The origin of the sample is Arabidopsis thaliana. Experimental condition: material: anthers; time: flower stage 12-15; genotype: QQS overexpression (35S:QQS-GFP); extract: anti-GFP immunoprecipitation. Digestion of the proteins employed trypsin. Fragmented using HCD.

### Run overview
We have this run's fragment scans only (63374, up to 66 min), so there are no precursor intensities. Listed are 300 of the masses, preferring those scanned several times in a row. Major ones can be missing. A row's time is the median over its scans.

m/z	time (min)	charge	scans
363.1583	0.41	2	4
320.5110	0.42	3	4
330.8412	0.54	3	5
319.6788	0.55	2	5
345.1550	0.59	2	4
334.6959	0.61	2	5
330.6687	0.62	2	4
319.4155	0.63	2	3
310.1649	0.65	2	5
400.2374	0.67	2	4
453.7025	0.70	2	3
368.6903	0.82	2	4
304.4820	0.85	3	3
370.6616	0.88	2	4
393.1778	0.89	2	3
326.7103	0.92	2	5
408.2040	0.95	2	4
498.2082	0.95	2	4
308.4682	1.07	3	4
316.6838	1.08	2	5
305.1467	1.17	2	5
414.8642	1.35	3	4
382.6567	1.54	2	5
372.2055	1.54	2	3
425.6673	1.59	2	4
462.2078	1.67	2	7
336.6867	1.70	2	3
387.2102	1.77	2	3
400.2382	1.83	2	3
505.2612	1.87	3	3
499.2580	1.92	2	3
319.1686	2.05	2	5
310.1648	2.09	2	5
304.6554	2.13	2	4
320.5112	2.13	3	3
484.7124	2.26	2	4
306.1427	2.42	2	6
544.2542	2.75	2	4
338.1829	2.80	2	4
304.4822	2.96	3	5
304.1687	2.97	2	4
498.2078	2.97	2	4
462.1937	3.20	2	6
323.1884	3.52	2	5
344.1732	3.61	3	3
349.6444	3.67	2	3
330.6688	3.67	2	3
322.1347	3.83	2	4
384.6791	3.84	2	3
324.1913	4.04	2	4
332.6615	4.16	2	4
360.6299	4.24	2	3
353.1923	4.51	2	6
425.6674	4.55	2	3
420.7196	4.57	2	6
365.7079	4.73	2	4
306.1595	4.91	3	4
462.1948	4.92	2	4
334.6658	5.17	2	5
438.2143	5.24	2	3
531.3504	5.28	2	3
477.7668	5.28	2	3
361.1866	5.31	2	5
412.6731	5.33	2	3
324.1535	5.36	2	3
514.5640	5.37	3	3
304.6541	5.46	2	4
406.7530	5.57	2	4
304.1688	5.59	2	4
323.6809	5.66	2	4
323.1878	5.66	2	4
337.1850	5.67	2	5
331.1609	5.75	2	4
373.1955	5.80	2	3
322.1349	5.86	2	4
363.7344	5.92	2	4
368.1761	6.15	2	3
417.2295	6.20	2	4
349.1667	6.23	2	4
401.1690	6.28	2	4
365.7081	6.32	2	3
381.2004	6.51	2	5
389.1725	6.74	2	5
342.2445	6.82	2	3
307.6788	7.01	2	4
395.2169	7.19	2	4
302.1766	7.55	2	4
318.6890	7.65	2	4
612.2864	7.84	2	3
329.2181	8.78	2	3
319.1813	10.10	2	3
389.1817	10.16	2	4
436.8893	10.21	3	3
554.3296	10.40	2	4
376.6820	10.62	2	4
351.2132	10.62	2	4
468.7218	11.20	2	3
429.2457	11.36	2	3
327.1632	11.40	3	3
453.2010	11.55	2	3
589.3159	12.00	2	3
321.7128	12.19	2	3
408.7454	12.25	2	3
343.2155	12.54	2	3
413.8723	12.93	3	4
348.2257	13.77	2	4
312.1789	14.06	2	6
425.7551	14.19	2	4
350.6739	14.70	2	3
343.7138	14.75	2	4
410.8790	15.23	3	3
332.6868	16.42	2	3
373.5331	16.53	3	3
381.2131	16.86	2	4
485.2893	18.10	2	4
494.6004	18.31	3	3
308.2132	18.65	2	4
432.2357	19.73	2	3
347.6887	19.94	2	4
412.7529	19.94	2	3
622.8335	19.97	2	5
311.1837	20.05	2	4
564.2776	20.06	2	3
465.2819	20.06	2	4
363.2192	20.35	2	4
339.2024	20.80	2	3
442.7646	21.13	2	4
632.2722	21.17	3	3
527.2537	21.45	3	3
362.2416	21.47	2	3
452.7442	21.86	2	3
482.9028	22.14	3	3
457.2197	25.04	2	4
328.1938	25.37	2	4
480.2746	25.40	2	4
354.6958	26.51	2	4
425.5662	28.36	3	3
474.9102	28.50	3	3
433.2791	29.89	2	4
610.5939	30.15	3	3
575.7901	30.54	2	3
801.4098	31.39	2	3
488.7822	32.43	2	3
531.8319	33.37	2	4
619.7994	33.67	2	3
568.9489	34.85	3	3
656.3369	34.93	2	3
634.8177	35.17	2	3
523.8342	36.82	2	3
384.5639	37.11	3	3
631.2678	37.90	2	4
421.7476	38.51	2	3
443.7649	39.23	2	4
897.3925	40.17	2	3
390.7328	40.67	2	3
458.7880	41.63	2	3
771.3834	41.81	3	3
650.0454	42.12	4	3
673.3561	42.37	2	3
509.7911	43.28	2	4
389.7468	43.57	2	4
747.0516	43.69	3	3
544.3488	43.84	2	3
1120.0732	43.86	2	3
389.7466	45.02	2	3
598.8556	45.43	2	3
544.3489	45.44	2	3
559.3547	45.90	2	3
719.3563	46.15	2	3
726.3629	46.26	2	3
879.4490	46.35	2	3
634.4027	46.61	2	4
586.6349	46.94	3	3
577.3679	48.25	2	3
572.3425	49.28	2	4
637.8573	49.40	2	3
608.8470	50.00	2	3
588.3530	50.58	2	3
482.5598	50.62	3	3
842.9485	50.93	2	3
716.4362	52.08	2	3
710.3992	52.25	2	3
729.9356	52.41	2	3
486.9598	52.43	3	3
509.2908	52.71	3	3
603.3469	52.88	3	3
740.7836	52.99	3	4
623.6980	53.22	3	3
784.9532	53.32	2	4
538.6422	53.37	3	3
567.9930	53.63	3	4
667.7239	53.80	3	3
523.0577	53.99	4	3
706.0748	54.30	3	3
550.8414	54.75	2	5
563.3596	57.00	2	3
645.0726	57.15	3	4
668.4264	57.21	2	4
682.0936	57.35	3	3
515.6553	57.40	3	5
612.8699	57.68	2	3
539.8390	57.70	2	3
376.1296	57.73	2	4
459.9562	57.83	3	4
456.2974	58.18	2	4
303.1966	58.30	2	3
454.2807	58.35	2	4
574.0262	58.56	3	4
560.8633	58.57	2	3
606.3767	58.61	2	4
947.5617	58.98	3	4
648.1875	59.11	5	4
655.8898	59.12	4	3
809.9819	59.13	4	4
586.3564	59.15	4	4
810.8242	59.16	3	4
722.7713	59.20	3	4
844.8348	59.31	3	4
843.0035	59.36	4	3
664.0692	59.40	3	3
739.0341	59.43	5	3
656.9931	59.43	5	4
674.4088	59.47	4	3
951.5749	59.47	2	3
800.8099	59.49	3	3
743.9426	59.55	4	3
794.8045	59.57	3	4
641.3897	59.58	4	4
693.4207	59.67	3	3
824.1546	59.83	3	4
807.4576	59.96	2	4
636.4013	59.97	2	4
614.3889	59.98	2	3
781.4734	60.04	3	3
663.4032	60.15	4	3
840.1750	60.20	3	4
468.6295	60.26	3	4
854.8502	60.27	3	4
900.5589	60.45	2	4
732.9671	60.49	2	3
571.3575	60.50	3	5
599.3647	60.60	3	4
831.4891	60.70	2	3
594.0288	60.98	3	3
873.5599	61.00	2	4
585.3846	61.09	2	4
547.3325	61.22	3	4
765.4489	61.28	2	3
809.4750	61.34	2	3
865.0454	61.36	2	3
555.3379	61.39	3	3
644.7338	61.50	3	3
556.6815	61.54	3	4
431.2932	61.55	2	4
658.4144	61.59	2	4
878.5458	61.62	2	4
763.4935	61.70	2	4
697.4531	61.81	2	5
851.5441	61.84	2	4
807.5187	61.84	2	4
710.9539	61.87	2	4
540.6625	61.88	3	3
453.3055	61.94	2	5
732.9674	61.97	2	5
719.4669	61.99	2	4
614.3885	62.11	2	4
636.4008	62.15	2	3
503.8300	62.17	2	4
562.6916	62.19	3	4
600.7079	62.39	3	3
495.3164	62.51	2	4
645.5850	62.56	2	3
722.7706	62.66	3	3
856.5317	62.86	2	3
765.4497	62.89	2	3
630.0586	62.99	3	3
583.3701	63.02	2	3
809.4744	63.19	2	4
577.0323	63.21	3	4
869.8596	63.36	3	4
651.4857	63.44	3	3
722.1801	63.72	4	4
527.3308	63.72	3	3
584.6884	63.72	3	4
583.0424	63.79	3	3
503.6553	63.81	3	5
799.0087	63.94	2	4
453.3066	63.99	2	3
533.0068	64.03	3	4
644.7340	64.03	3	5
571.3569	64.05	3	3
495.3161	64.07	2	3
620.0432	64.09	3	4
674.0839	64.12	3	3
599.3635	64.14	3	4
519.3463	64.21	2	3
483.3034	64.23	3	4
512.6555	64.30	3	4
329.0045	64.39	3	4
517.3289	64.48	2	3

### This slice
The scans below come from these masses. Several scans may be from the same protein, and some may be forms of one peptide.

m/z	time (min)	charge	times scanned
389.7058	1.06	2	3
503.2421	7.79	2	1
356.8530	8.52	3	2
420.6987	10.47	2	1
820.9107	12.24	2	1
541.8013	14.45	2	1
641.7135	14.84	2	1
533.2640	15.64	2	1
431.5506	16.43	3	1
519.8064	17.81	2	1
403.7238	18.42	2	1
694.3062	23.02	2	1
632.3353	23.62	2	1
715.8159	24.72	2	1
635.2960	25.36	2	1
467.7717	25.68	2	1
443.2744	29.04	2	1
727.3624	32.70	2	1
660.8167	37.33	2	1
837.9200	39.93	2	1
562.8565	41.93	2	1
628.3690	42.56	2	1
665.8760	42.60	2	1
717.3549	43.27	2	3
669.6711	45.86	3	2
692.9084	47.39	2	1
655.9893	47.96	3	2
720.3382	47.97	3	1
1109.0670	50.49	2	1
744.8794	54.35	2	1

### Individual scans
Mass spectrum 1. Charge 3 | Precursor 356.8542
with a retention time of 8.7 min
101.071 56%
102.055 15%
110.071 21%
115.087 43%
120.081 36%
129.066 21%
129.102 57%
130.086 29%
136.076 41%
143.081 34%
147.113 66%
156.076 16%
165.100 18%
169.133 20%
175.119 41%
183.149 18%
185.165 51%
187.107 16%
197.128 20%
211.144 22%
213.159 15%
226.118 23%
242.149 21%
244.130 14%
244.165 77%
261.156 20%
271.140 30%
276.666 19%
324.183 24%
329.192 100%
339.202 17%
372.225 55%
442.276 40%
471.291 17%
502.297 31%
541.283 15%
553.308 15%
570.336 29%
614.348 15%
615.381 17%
Ion assignments: y1 +R = 175.12, y4 +THQ = 541.28, y4^2 = 271.14, immonium Q = 101.07, immonium E = 102.06, immonium H = 110.07
Proposed sequence: AEDVLTHQR (uncertain)
From: Serine/threonine-protein kinase STY17 (STY17, Q8RWL6) (or a close relative), if the peptide is right

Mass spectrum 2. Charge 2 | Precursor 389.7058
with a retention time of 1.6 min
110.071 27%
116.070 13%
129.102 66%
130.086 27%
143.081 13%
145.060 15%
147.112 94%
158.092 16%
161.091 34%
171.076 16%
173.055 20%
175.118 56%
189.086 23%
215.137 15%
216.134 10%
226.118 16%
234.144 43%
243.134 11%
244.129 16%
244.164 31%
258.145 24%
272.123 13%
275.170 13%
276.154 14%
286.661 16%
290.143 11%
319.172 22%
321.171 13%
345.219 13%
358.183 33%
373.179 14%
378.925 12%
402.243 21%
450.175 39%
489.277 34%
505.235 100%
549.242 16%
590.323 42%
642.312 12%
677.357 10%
Ion assignments: y1 +R = 175.12, y3 +VA = 345.22, y4 +G = 402.24, y5 +S = 489.28, y6 +T = 590.32, y7 +S = 677.36, b2 +TS = 189.09, y1-17 = 158.09, y6-18^2 = 286.66, b2-18 = 171.08, b3-18 = 272.12, a2 = 161.09, int. SGV-18 = 226.12, int. SGV = 244.13
Proposed sequence: TSTSGVAR (probable); TSTNSIR (outside chance)
Another sequence also explains some of the peaks.
From: Protein QUA-QUINE STARCH (QQS, Q3E7K4)

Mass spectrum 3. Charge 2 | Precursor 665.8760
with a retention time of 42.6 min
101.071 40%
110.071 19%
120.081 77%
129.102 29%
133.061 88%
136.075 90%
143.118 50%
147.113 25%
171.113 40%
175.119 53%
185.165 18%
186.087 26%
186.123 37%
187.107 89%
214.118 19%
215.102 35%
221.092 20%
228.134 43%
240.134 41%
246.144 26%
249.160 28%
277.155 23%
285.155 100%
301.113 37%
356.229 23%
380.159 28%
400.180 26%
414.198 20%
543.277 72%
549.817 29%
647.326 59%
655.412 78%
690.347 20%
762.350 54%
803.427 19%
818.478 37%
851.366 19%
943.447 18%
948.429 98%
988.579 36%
Ion assignments: y1 +K = 147.11, y6 = 655.41, y7 +Y = 818.48, y9 +GL = 988.58, b2 +DV = 215.10, b4 +QG = 400.18, y1-18 = 129.10, a2 = 187.11, immonium Q = 101.07, immonium Y = 136.08
Proposed sequence: DVQGLYPQLGLK (probable)
From: AUGMIN subunit 4 (AUG4, Q8GYM3)
Apparently also in the isolation window: GLNVWDSFTHR, charge 2, m/z 666.33; its peaks: b2 = 171.11, y1 = 175.12, b3 = 285.16, y5 = 647.33, y6 = 762.35, y7 = 948.43

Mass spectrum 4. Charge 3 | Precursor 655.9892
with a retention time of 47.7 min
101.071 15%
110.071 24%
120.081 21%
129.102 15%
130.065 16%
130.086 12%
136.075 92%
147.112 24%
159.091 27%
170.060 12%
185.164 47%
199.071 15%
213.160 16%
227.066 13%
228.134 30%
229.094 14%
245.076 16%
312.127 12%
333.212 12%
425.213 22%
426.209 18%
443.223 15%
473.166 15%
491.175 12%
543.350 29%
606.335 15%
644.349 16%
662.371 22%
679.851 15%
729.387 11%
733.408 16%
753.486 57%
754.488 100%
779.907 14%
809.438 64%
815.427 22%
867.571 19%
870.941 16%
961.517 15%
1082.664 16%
Ion assignments: y1 +K = 147.11, y3 +SV = 333.21, y6 +SLE = 662.37, y7 +A = 733.41, y9 +DL = 961.52, y11^2 +HL = 606.34, y12^2 +M(ox) = 679.85, y13^2 +V = 729.39, y14^2 +T = 779.91, b2 +ED = 245.08, y1-18 = 129.10, y1-17 = 130.09, b2-18 = 227.07, b4-18 = 491.18, immonium H = 110.07, immonium Y = 136.08
Proposed sequence: EDYTVM(ox)HLDLASLESVK (secure)
From: Protochlorophyllide reductase C, chloroplastic (PORC, O48741)

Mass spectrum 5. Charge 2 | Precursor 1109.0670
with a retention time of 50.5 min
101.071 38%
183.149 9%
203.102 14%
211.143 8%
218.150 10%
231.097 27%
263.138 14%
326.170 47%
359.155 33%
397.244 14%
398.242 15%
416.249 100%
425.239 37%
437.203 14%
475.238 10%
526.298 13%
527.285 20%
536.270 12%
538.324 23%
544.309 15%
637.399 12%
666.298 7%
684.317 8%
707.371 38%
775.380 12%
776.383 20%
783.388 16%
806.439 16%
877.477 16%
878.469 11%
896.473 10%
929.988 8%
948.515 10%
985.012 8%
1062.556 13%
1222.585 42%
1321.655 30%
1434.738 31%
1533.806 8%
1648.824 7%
Ion assignments: y2 +AK = 218.15, y4 +PT = 416.25, y5 +Q = 544.31, y6 +Y = 707.37, y7 +V = 806.44, y8 +A = 877.48, y9 +A = 948.52, y10 +N = 1062.56, y11 +C(cam) = 1222.59, y12 +V = 1321.66, y13 +L = 1434.74, y14 +V = 1533.81, y15 +D = 1648.82, y17^2 +PL = 929.99, b2 +TE = 231.10, b3 +Q = 359.16, b6 +PLD = 684.32, b7 +V = 783.39, b8 +L = 896.47, y4-18 = 398.24, y5-18 = 526.30, y5-17 = 527.29, y18-18^2 = 985.01, a2 = 203.10, int. PL-28 = 183.15, int. PL = 211.14, int. VY = 263.14, int. PLD = 326.17, int. PLDV = 425.24, int. PLDVL = 538.32, immonium Q = 101.07
Proposed sequence: TEQPLDVLVC(cam)NAAVYQPTAK (secure)
From: Protochlorophyllide reductase C, chloroplastic (PORC, O48741)

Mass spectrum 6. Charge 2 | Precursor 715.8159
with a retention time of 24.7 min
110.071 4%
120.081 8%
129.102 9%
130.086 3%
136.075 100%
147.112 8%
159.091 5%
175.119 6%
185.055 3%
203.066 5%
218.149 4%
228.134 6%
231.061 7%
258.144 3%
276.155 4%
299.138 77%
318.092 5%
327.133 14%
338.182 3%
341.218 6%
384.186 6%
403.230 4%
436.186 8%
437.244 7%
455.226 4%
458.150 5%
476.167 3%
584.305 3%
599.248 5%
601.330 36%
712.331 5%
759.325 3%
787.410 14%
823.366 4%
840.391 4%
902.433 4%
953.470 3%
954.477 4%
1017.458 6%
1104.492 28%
Ion assignments: y1 +K = 147.11, y2 +A = 218.15, y4 +NA = 403.23, y6 +PT = 601.33, y7 +W = 787.41, y8 +D = 902.43, y9 +D = 1017.46, y10 +S = 1104.49, b2 +YY = 327.13, y1-18 = 129.10, y1-17 = 130.09, y6-17 = 584.31, a2 = 299.14, int. SD-18 = 185.06, int. SD = 203.07, int. DD = 231.06, int. SDD = 318.09, int. PTNA = 384.19, int. PTNAA = 455.23, immonium Y = 136.08, immonium W = 159.09
Proposed sequence: YYSDDWPTNAAK (secure)
From: Coatomer subunit zeta-2 (At3g09800, Q84LG4)

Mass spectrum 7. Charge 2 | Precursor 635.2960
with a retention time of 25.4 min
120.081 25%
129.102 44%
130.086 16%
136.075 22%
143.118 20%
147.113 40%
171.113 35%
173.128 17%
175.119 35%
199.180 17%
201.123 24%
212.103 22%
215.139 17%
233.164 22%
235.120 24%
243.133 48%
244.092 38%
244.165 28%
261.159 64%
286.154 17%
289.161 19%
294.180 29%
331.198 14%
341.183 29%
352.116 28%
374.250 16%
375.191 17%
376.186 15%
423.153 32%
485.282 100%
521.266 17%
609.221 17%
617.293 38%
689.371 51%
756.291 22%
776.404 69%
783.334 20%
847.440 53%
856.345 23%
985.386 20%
Ion assignments: y1 +K = 147.11, y6 = 783.33, y1-18 = 129.10, y1-17 = 130.09, b6-17 = 617.29, immonium F = 120.08
Proposed sequence: QASSLFDC(cam)DVK (uncertain)
From: Solanesyl diphosphate synthase 2, chloroplastic (SPS2, Q76FS5), if the peptide is right

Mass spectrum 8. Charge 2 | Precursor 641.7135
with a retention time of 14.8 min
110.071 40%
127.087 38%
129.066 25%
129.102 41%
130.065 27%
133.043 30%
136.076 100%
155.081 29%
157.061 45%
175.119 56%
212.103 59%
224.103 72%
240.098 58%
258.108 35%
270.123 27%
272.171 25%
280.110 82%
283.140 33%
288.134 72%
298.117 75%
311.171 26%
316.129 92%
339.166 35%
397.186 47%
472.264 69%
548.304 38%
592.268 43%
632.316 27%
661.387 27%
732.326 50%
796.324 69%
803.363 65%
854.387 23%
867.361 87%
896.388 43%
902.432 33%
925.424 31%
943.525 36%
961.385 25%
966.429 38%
Ion assignments: a1 = 133.04, a2 = 280.11, immonium Y = 136.08
Proposed sequence: C(cam)FC(cam)DYC(cam)KDD (uncertain)
From: Defensin-like protein 197 (ATTI6, O22869), if the peptide is right

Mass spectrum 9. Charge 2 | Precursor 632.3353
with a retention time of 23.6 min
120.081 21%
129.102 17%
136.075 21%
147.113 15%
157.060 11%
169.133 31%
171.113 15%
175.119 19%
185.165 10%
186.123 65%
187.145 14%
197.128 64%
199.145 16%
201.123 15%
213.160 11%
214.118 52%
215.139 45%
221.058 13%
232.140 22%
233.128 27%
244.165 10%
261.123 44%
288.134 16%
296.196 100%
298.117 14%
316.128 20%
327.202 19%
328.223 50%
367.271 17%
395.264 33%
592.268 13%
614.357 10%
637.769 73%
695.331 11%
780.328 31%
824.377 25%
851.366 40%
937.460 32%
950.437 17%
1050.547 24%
Ion assignments: y1 +K = 147.11, y2 +P = 244.17, y7 = 695.33, y8 +E = 824.38, y9 +I = 937.46, y10 +I = 1050.55, b2 +NV = 214.12, b3 +I = 327.20, y1-18 = 129.10, a2 = 186.12, immonium Y = 136.08
Proposed sequence: NVIIESSYGGPK (secure)
From: Chaperonin CPN60-like 2, mitochondrial (At3g13860, Q93ZM7)

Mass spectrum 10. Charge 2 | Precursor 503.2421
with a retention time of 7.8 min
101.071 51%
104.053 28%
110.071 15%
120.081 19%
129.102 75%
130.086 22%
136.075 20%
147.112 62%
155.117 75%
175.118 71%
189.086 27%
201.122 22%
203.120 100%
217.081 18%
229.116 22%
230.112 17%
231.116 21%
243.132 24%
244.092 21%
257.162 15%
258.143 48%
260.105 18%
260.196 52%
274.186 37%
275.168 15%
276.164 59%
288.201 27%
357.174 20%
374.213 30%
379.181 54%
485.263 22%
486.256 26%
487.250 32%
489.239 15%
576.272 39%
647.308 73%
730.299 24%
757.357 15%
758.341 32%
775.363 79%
Ion assignments: y1 +R = 175.12, y3 +AQ = 374.21, y4 +D = 489.24, y5 +S = 576.27, y6 +A = 647.31, y7 +Q = 775.36, b2 +VM = 231.12, y7-18 = 757.36, y7-17 = 758.34, y7-18^2 = 379.18, a2 = 203.12, immonium Q = 101.07, immonium M = 104.05
Proposed sequence: VMQASDAQR (secure)
From: Importin beta-like SAD2 (SAD2, F4IRR2)

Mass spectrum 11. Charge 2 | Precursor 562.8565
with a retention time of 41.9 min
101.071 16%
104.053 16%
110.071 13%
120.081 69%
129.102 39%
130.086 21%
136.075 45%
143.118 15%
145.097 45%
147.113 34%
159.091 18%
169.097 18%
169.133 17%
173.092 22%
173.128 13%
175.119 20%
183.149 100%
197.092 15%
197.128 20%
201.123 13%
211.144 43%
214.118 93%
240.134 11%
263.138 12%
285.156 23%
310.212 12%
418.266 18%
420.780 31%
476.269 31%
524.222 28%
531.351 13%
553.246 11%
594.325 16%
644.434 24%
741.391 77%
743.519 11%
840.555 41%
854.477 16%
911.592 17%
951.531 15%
Ion assignments: y1 +K = 147.11, y4 +SLA = 418.27, y5 +I = 531.35, y6 +I = 644.43, y8 +PV = 840.56, y8^2 = 420.78, y9 +A = 911.59, b2 +VN = 214.12, b3 +A = 285.16, y1-18 = 129.10, y1-17 = 130.09, y2-17 = 201.12, b2-17 = 197.09, int. PVI = 310.21
Proposed sequence: VNAPVIISLAK (secure)
From: Glycerol-3-phosphate dehydrogenase [NAD(+)] At3g07690, cytosolic (At3g07690, Q9S785)
Apparently also in the isolation window: TAPIFAQFTK, charge 2, m/z 562.31; its peaks: b2 = 173.09, y5 = 594.33, y6 = 741.39, y7 = 854.48, y8 = 951.53

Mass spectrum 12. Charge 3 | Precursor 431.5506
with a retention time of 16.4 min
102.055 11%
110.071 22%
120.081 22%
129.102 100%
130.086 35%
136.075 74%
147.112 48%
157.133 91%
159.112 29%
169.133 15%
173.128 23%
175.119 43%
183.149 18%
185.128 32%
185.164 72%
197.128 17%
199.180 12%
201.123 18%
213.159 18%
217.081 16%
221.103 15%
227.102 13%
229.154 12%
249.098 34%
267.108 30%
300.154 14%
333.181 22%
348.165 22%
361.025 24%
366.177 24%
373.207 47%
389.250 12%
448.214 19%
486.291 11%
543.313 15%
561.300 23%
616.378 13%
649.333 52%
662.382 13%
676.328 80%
Ion assignments: y1 +K = 147.11, y3 +GE = 333.18, y5 +PL = 543.31, y1-18 = 129.10, y1-17 = 130.09, immonium E = 102.06, immonium Y = 136.08
Proposed sequence: YEDKVDPLGEK (probable)
From: Reticulon-like protein B1 (RTNLB1, Q9SUR3)

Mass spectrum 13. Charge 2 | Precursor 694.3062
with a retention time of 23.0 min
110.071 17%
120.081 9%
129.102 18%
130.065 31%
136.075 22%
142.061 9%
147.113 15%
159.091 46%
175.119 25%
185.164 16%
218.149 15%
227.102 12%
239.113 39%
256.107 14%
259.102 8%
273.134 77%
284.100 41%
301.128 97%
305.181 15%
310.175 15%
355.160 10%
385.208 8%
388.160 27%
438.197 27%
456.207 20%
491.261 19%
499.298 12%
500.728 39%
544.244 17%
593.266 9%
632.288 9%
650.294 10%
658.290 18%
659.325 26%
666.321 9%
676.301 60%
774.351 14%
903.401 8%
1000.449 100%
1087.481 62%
Ion assignments: y1 +R = 175.12, y5 = 499.30, y6 +C(cam) = 659.33, y7 +D = 774.35, y8 +E = 903.40, y9 +P = 1000.45, y9^2 = 500.73, y10 +S = 1087.48, y10^2 = 544.24, b2 +NW = 301.13, b3 +S = 388.16, b2-17 = 284.10, a2 = 273.13, int. PE = 227.10, immonium W = 159.09
Proposed sequence: NWSPEDC(cam)GPAVR (secure)
From: Importin beta-like SAD2 (SAD2, F4IRR2)

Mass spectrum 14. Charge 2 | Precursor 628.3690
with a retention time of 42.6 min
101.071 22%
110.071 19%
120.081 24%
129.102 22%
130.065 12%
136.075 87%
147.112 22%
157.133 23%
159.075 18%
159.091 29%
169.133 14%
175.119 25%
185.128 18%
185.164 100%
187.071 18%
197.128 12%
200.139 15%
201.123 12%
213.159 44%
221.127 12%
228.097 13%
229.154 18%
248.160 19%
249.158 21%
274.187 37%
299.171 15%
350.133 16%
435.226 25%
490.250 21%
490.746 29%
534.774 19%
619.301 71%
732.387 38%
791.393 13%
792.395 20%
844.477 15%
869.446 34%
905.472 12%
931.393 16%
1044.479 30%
Ion assignments: y1 +K = 147.11, y7 = 844.48, b2 +LA = 185.13, b3 +N = 299.17, y1-18 = 129.10, a2 = 157.13
Proposed sequence: LANLENLEVIK (uncertain)
From: Solanesyl diphosphate synthase 2, chloroplastic (SPS2, Q76FS5) (or a close relative), if the peptide is right

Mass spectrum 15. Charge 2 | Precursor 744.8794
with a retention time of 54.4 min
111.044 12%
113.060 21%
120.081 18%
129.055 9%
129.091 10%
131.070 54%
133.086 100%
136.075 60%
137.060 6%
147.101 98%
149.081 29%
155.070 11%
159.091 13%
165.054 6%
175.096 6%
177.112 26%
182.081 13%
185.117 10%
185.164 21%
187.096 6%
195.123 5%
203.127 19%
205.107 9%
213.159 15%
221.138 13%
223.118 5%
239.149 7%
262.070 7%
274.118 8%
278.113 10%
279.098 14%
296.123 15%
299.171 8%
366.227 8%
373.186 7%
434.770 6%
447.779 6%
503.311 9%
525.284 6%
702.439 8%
Ion assignments: y1 +Y = 182.08, y2 +N = 296.12, b2 +VI = 213.16, y2-18 = 278.11, y2-17 = 279.10, a2 = 185.16, int. GLQ = 299.17, int. SWV = 373.19, immonium F = 120.08, immonium Y = 136.08, immonium W = 159.09
Proposed sequence: VISWVGLQFYNY (probable)
From: Protein QUA-QUINE STARCH (QQS, Q3E7K4)

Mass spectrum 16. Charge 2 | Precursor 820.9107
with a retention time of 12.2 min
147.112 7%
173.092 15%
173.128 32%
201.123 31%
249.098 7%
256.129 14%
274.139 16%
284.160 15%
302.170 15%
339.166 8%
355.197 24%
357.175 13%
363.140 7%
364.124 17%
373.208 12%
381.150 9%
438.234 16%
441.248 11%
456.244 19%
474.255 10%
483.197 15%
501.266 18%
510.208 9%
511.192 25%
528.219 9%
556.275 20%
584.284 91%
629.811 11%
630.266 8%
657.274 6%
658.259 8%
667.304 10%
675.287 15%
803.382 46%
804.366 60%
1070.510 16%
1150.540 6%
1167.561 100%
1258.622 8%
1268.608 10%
Ion assignments: y1 +K = 147.11, y4 +PEQ = 501.27, y10 = 1070.51, y11 +P = 1167.56, y11^2 = 584.28, y12 +T = 1268.61, b2 +TV = 201.12, b3 +T = 302.17, b4 +A = 373.21, b5 +T = 474.26, y11-17 = 1150.54, b3-18 = 284.16, b4-18 = 355.20, b5-18 = 456.24, a2 = 173.13, int. TA = 173.09, int. ASP = 256.13, int. TAT = 274.14
Proposed sequence: TVTATPPANEASPEQK (probable)
From: Protochlorophyllide reductase C, chloroplastic (PORC, O48741)

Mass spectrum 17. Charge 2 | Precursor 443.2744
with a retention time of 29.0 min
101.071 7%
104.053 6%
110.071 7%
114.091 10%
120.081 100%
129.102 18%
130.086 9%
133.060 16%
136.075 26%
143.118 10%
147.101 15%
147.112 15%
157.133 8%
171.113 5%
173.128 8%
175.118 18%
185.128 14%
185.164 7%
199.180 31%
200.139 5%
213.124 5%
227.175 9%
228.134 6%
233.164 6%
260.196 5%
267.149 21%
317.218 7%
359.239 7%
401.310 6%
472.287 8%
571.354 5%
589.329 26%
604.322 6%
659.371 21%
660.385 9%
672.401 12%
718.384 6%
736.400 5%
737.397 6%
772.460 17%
Ion assignments: y1 +K = 147.11, y2 +L = 260.20, y3 +G = 317.22, y6 +DNI = 659.37, y7 +L = 772.46, b2 +IL = 227.18, y1-18 = 129.10, y1-17 = 130.09, a2 = 199.18
Proposed sequence: ILDNIGLK (secure)
From: Myosin-11 (XI-E, F4HWY6)

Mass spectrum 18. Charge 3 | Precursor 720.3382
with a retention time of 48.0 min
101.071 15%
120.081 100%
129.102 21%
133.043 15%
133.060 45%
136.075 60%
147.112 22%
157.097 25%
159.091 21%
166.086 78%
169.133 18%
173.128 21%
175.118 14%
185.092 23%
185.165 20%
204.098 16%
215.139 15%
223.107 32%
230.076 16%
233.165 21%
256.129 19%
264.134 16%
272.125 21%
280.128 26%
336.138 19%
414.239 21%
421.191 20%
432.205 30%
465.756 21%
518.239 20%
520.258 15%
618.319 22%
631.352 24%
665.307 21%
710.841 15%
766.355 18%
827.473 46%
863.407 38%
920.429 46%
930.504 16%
Ion assignments: y1 +K = 147.11, y4 +C(cam)NP = 518.24, y5 +F = 665.31, y6 +T = 766.36, y7 +P = 863.41, y7^2 = 432.21, y8 +G = 920.43, b3 +FIC(cam) = 421.19, b4 +V = 520.26, y1-18 = 129.10, a2 = 233.17, int. GGD = 230.08, int. GPT = 256.13, int. GDV = 272.13, immonium F = 120.08, immonium C(cam) = 133.04, immonium Y = 136.08
Proposed sequence: FIC(cam)VVEYGGDVGPTFC(cam)NPK (probable)
From: Defensin-like protein 197 (ATTI6, O22869)

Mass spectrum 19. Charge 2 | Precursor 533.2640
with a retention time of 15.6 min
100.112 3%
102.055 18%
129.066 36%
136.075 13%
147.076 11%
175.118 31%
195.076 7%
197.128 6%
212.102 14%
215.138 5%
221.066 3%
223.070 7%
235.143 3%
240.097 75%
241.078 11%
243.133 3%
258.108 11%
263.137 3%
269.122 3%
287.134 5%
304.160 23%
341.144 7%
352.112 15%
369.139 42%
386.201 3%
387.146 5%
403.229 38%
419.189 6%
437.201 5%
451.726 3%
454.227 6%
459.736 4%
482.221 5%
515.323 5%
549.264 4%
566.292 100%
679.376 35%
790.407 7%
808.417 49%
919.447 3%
Ion assignments: y1 +R = 175.12, y2 +E = 304.16, y3 +V = 403.23, y4 +Y = 566.29, y5 +I = 679.38, y6 +E = 808.42, b2 +EQ = 258.11, b3 +E = 387.15, y2-17 = 287.13, y3-17 = 386.20, y4-17 = 549.26, y6-18 = 790.41, y7-17 = 919.45, y7-18^2 = 459.74, b2-18 = 240.10, b3-18 = 369.14, b4-18 = 482.22, a1 = 102.06, int. EI-28 = 215.14, int. YV-28 = 235.14, int. EI = 243.13, int. YV = 263.14, immonium Y = 136.08
Proposed sequence: EQEIYVER (secure)
From: Protein QUA-QUINE STARCH (QQS, Q3E7K4)

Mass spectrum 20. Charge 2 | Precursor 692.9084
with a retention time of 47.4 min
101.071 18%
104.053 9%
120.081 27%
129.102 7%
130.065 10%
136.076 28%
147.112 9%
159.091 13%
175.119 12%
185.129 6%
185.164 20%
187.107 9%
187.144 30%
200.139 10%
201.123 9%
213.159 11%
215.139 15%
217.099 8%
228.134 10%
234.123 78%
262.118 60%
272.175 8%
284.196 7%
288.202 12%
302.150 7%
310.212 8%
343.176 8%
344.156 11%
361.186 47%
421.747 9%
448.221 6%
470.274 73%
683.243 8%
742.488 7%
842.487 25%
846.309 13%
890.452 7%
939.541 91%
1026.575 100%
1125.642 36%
Ion assignments: y1 +K = 147.11, y8 = 742.49, b2 +TL = 215.14, y1-18 = 129.10, y2-18 = 200.14, y2-17 = 201.12, a2 = 187.14
Proposed sequence: TLEADIVIVGVGAK (outside chance); RGLLDSAREVIR (outside chance)
Another sequence also explains some of the peaks.
From: Monodehydroascorbate reductase 1, peroxisomal (MDAR1, Q9LFA3), if the peptide is right

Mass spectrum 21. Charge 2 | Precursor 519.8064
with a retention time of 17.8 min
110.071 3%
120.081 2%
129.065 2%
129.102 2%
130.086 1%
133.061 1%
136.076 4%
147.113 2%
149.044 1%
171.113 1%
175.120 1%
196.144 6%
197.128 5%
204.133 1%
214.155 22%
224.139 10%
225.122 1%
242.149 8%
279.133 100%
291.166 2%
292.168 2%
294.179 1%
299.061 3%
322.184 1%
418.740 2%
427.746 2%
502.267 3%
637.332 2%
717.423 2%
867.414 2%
Ion assignments: y1 +R = 175.12, y7 = 717.42, y8^2 +H = 427.75, b3 +ALH = 322.18, y8-18^2 = 418.74, immonium H = 110.07
Proposed sequence: ALHSVVSGLR (uncertain)
From: Importin beta-like SAD2 (SAD2, F4IRR2), if the peptide is right

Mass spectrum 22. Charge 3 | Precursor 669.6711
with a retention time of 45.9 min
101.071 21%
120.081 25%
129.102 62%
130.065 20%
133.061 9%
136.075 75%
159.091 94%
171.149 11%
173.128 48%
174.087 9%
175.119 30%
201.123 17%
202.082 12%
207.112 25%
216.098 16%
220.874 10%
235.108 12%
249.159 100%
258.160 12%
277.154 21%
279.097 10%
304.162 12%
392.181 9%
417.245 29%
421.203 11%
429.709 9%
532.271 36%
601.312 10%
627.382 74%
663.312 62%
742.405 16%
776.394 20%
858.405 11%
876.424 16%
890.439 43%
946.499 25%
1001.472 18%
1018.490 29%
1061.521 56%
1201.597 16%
Ion assignments: y1 +R = 175.12, y2 +E = 304.16, y3 +I = 417.25, y4 +D = 532.27, y5 +M = 663.31, y6 +L = 776.39, y7 +N = 890.44, y8 +Q = 1018.49, b2 +SF = 235.11, b8 = 876.42, y8-17 = 1001.47, b8-18 = 858.41, b8-18^2 = 429.71, a2 = 207.11, immonium Q = 101.07, immonium F = 120.08
Proposed sequence: SFKPNNSTIQNLMDIER (secure)
From: Protein QUA-QUINE STARCH (QQS, Q3E7K4)

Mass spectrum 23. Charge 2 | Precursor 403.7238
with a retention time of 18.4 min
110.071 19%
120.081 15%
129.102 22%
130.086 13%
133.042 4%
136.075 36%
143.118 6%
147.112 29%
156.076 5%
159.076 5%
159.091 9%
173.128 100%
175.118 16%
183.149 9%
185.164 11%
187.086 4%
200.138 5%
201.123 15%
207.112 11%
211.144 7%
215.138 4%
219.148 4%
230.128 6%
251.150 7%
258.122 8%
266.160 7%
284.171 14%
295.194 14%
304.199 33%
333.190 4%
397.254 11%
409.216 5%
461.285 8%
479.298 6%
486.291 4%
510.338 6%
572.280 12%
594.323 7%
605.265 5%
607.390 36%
Ion assignments: y1 +K = 147.11, b2 +TG = 159.08, y1-18 = 129.10, y1-17 = 130.09, immonium W = 159.09
Proposed sequence: TGTTWLK (probable)
From: Cytosolic sulfotransferase 16 (SOT16, Q9C9D0) (or a close relative)

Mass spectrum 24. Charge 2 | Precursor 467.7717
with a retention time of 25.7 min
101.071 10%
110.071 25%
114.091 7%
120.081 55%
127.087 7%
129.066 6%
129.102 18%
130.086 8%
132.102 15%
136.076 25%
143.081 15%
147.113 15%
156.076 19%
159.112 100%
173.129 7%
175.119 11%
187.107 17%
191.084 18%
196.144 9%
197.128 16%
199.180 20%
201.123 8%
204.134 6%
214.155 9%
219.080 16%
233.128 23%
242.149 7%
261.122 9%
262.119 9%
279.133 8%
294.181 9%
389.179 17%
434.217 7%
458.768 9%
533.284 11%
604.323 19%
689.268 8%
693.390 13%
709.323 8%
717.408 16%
Ion assignments: y1 +K = 147.11, y2 +F = 294.18, y6 = 693.39, b2 +QI = 242.15, y1-18 = 129.10, y1-17 = 130.09, a1 = 101.07, a2 = 214.16, precursor-18^2 = 458.77, immonium F = 120.08
Proposed sequence: QIASIQFK (probable)
From: Importin beta-like SAD2 (SAD2, F4IRR2)

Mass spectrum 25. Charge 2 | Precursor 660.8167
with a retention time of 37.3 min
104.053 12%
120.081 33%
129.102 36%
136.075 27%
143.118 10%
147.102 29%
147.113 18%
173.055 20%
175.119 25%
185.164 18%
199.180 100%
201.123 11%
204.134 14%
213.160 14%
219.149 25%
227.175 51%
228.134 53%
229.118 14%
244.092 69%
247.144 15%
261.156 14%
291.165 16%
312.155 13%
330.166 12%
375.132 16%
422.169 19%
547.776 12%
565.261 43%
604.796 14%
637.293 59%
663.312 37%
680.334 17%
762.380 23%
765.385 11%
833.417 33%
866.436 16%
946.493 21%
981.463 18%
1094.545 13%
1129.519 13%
Ion assignments: y1 +K = 147.11, y3 +C(cam)D = 422.17, y6 +GAL = 663.31, y7 +V = 762.38, y8 +A = 833.42, y9 +L = 946.49, b2 +DG = 173.06, b3 +A = 244.09, b4 +M = 375.13, y1-18 = 129.10, int. AVG = 228.13, immonium M = 104.05
Proposed sequence: DGAMLAVGALC(cam)DK (secure)
From: Importin beta-like SAD2 (SAD2, F4IRR2)

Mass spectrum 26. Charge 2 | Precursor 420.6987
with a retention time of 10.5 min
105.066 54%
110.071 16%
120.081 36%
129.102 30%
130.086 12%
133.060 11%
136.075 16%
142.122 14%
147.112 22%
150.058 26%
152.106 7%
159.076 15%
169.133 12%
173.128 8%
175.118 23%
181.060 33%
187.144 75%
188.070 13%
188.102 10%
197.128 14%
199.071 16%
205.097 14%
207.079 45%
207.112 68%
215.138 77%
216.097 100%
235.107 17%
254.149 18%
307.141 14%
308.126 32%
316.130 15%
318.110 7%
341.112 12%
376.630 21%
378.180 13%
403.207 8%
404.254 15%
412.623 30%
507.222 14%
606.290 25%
Ion assignments: y1 +K = 147.11, y2 +C(cam) = 307.14, y3 +A = 378.18, y4 +E = 507.22, y5 +V = 606.29, b2 +SF = 235.11, y1-18 = 129.10, y1-17 = 130.09, a2 = 207.11, immonium F = 120.08
Proposed sequence: SFVEAC(cam)K (secure)
From: Importin beta-like SAD2 (SAD2, F4IRR2)

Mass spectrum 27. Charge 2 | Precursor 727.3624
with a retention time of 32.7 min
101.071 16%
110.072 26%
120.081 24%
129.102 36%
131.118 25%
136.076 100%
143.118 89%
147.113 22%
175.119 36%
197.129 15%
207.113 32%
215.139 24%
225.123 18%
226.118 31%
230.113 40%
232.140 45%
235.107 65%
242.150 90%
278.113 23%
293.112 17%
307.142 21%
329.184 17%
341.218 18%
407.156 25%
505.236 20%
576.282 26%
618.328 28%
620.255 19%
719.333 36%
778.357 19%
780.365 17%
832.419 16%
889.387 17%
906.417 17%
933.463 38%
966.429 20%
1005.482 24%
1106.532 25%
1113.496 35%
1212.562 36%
Ion assignments: y1 +K = 147.11, y2 +C(cam) = 307.14, y5 +PTL = 618.33, y6 +C(cam) = 778.36, y7 +Q = 906.42, y8 +V = 1005.48, y9 +T = 1106.53, b2 +YA = 235.11, y1-18 = 129.10, y7-17 = 889.39, a2 = 207.11, int. TVQ = 329.18, immonium Q = 101.07, immonium Y = 136.08
Proposed sequence: YALTVQC(cam)PTLC(cam)K (secure)
From: Protein OS-9 homolog (OS9, Q8GWH3)

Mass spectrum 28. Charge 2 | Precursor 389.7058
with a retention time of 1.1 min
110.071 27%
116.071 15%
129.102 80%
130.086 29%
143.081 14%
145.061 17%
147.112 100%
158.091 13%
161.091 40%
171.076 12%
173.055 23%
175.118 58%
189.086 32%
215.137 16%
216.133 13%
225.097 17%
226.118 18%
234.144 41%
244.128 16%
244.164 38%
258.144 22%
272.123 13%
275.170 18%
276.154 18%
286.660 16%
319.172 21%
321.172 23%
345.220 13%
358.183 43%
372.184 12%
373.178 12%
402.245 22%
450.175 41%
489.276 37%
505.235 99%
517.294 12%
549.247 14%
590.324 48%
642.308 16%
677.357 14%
Same precursor as scan 2. Recurring here: scan 2's b2, y1, y3, y4, y5, y6 and y7.
Ion assignments: y1 +R = 175.12, y3 +VA = 345.22, y4 +G = 402.25, y5 +S = 489.28, y6 +T = 590.32, y7 +S = 677.36, b2 +TS = 189.09, y1-17 = 158.09, y6-18^2 = 286.66, b2-18 = 171.08, b3-18 = 272.12, a2 = 161.09, int. SGV-18 = 226.12, int. SGV = 244.13
Proposed sequence: TSTSGVAR (probable)
From: Protein QUA-QUINE STARCH (QQS, Q3E7K4)

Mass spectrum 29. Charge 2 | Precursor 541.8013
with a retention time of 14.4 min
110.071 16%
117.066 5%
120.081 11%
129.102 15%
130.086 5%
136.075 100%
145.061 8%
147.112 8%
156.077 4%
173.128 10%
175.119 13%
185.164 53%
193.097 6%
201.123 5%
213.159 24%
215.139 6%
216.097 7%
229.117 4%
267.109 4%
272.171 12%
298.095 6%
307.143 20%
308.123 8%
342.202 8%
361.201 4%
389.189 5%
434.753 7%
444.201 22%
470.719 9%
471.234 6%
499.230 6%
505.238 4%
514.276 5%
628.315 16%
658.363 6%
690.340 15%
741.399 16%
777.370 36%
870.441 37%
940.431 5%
Ion assignments: y1 +R = 175.12, y2 +P = 272.17, y4 +NQ = 514.28, y5 +N = 628.32, y6 +I = 741.40, y7 +E = 870.44, b2 +LV = 213.16, b3 +E = 342.20, a2 = 185.16
Proposed sequence: LVEINNQPR (secure)
From: Nicotinate phosphoribosyltransferase 1 (NAPRT1, Q8RWM2) (or a close relative)
Apparently also in the isolation window: SGYSFVHC(cam)K, charge 2, m/z 542.75; its peaks: b2 = 145.06, y1 = 147.11, y2 = 307.14, b3 = 308.12, y3 = 444.20, y5 = 690.34, y6 = 777.37, y7 = 940.43

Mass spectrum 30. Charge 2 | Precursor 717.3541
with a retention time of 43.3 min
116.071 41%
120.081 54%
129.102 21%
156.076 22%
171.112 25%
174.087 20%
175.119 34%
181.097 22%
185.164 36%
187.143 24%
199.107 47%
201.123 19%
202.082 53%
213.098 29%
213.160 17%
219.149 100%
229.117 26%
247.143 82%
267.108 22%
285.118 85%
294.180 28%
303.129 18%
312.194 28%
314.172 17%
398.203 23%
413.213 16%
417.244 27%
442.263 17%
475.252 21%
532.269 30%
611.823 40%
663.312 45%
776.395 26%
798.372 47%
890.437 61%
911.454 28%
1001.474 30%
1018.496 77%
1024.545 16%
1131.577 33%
Relative to scan 22, the neutral mass is about 573.30 Da lighter. The peaks in common include that scan's y1, y3, y4, y5, y6, y7 and y8. Shifted by that mass: that scan's b8 to 303.13 (b3 here).
Ion assignments: y1 +R = 175.12, y3 +IE = 417.24, y4 +D = 532.27, y5 +M = 663.31, y6 +L = 776.40, y7 +N = 890.44, y8 +Q = 1018.50, y9 +I = 1131.58, b2 +NS = 202.08, b3 +T = 303.13, y8-17 = 1001.47, b3-18 = 285.12, b4-18 = 398.20, a2 = 174.09, int. DI-28 = 201.12, int. DI = 229.12
Proposed sequence: NSTIQNLMDIER (secure)
From: Protein QUA-QUINE STARCH (QQS, Q3E7K4)

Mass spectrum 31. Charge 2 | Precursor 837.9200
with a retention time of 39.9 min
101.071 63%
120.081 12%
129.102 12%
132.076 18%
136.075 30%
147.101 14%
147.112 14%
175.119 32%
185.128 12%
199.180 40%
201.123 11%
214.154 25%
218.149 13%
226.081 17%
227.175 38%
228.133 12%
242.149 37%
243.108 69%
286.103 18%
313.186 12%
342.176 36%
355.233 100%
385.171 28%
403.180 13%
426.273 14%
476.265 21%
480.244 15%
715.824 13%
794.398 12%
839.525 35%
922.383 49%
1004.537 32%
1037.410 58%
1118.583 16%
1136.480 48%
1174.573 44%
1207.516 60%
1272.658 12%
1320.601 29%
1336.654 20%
Ion assignments: y1 +R = 175.12, y4 +MAV = 476.27, y8 = 922.38, y9 +D = 1037.41, y10 +V = 1136.48, y11 +A = 1207.52, y12 +I = 1320.60, b2 +LL = 227.18, b3 +Q = 355.23, y13-18^2 = 715.82, a2 = 199.18, int. IA = 185.13, int. LQ-28 = 214.15, int. LQ = 242.15, int. QIA = 313.19, int. LQIA = 426.27, immonium Q = 101.07
Proposed sequence: LLQIAVDGNC(cam)DMAVR (secure)
From: Importin beta-like SAD2 (SAD2, F4IRR2)

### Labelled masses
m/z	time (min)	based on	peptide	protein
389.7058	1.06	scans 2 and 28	TSTSGVAR	QQS
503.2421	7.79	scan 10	VMQASDAQR	SAD2
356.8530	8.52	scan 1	AEDVLTHQR (only a guess)	STY17 (or a close relative), if the peptide is right
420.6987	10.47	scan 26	SFVEAC(cam)K	SAD2
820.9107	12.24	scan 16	TVTATPPANEASPEQK	PORC
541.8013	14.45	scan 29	LVEINNQPR	NAPRT1 (or a close relative)
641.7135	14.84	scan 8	C(cam)FC(cam)DYC(cam)KDD (uncertain)	ATTI6, if the peptide is right
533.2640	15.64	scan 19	EQEIYVER	QQS
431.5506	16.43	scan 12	YEDKVDPLGEK	RTNLB1
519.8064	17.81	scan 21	ALHSVVSGLR (uncertain)	SAD2, if the peptide is right
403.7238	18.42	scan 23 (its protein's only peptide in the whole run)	TGTTWLK	SOT16 (or a close relative) (rests on one peptide)
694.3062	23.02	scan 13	NWSPEDC(cam)GPAVR	SAD2
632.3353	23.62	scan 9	NVIIESSYGGPK	At3g13860
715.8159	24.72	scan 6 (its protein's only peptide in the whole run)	YYSDDWPTNAAK	At3g09800 (rests on one peptide)
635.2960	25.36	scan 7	QASSLFDC(cam)DVK (only a guess)	SPS2, if the peptide is right
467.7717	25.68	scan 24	QIASIQFK	SAD2
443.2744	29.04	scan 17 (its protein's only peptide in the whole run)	ILDNIGLK	XI-E (rests on one peptide)
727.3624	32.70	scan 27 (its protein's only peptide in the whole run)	YALTVQC(cam)PTLC(cam)K	OS9 (rests on one peptide)
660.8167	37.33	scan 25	DGAMLAVGALC(cam)DK	SAD2
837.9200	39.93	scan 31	LLQIAVDGNC(cam)DMAVR	SAD2
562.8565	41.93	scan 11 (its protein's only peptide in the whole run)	VNAPVIISLAK	At3g07690 (rests on one peptide)
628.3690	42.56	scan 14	LANLENLEVIK (uncertain)	SPS2 (or a close relative), if the peptide is right
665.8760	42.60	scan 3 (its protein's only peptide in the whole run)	DVQGLYPQLGLK	AUG4 (rests on one peptide)
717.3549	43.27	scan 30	NSTIQNLMDIER	QQS
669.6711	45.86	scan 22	SFKPNNSTIQNLMDIER	QQS
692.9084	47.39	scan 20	TLEADIVIVGVGAK (only a guess)	MDAR1, if the peptide is right
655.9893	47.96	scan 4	EDYTVM(ox)HLDLASLESVK	PORC
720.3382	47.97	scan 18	FIC(cam)VVEYGGDVGPTFC(cam)NPK	ATTI6
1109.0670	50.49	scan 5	TEQPLDVLVC(cam)NAAVYQPTAK	PORC
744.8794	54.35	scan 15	VISWVGLQFYNY	QQS

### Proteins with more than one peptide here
- Scans 2, 15, 19, 22, 28 and 30: 5 peptides of Protein QUA-QUINE STARCH (QQS, Q3E7K4). These scans cover residues 6-30, 36-43 and 48-59 of its 59 residues.
- Scans 4, 5 and 16: 3 peptides of Protochlorophyllide reductase C, chloroplastic (PORC, O48741). These scans cover residues 69-84, 139-155 and 164-183 of its 401 residues.
- Scans 10, 13, 24, 25, 26 and 31: 6 peptides of Importin beta-like SAD2 (SAD2, F4IRR2). These scans cover residues 42-64, 70-81, 438-450, 530-536 and 984-992 of its 1040 residues. Scan 21 may belong here too.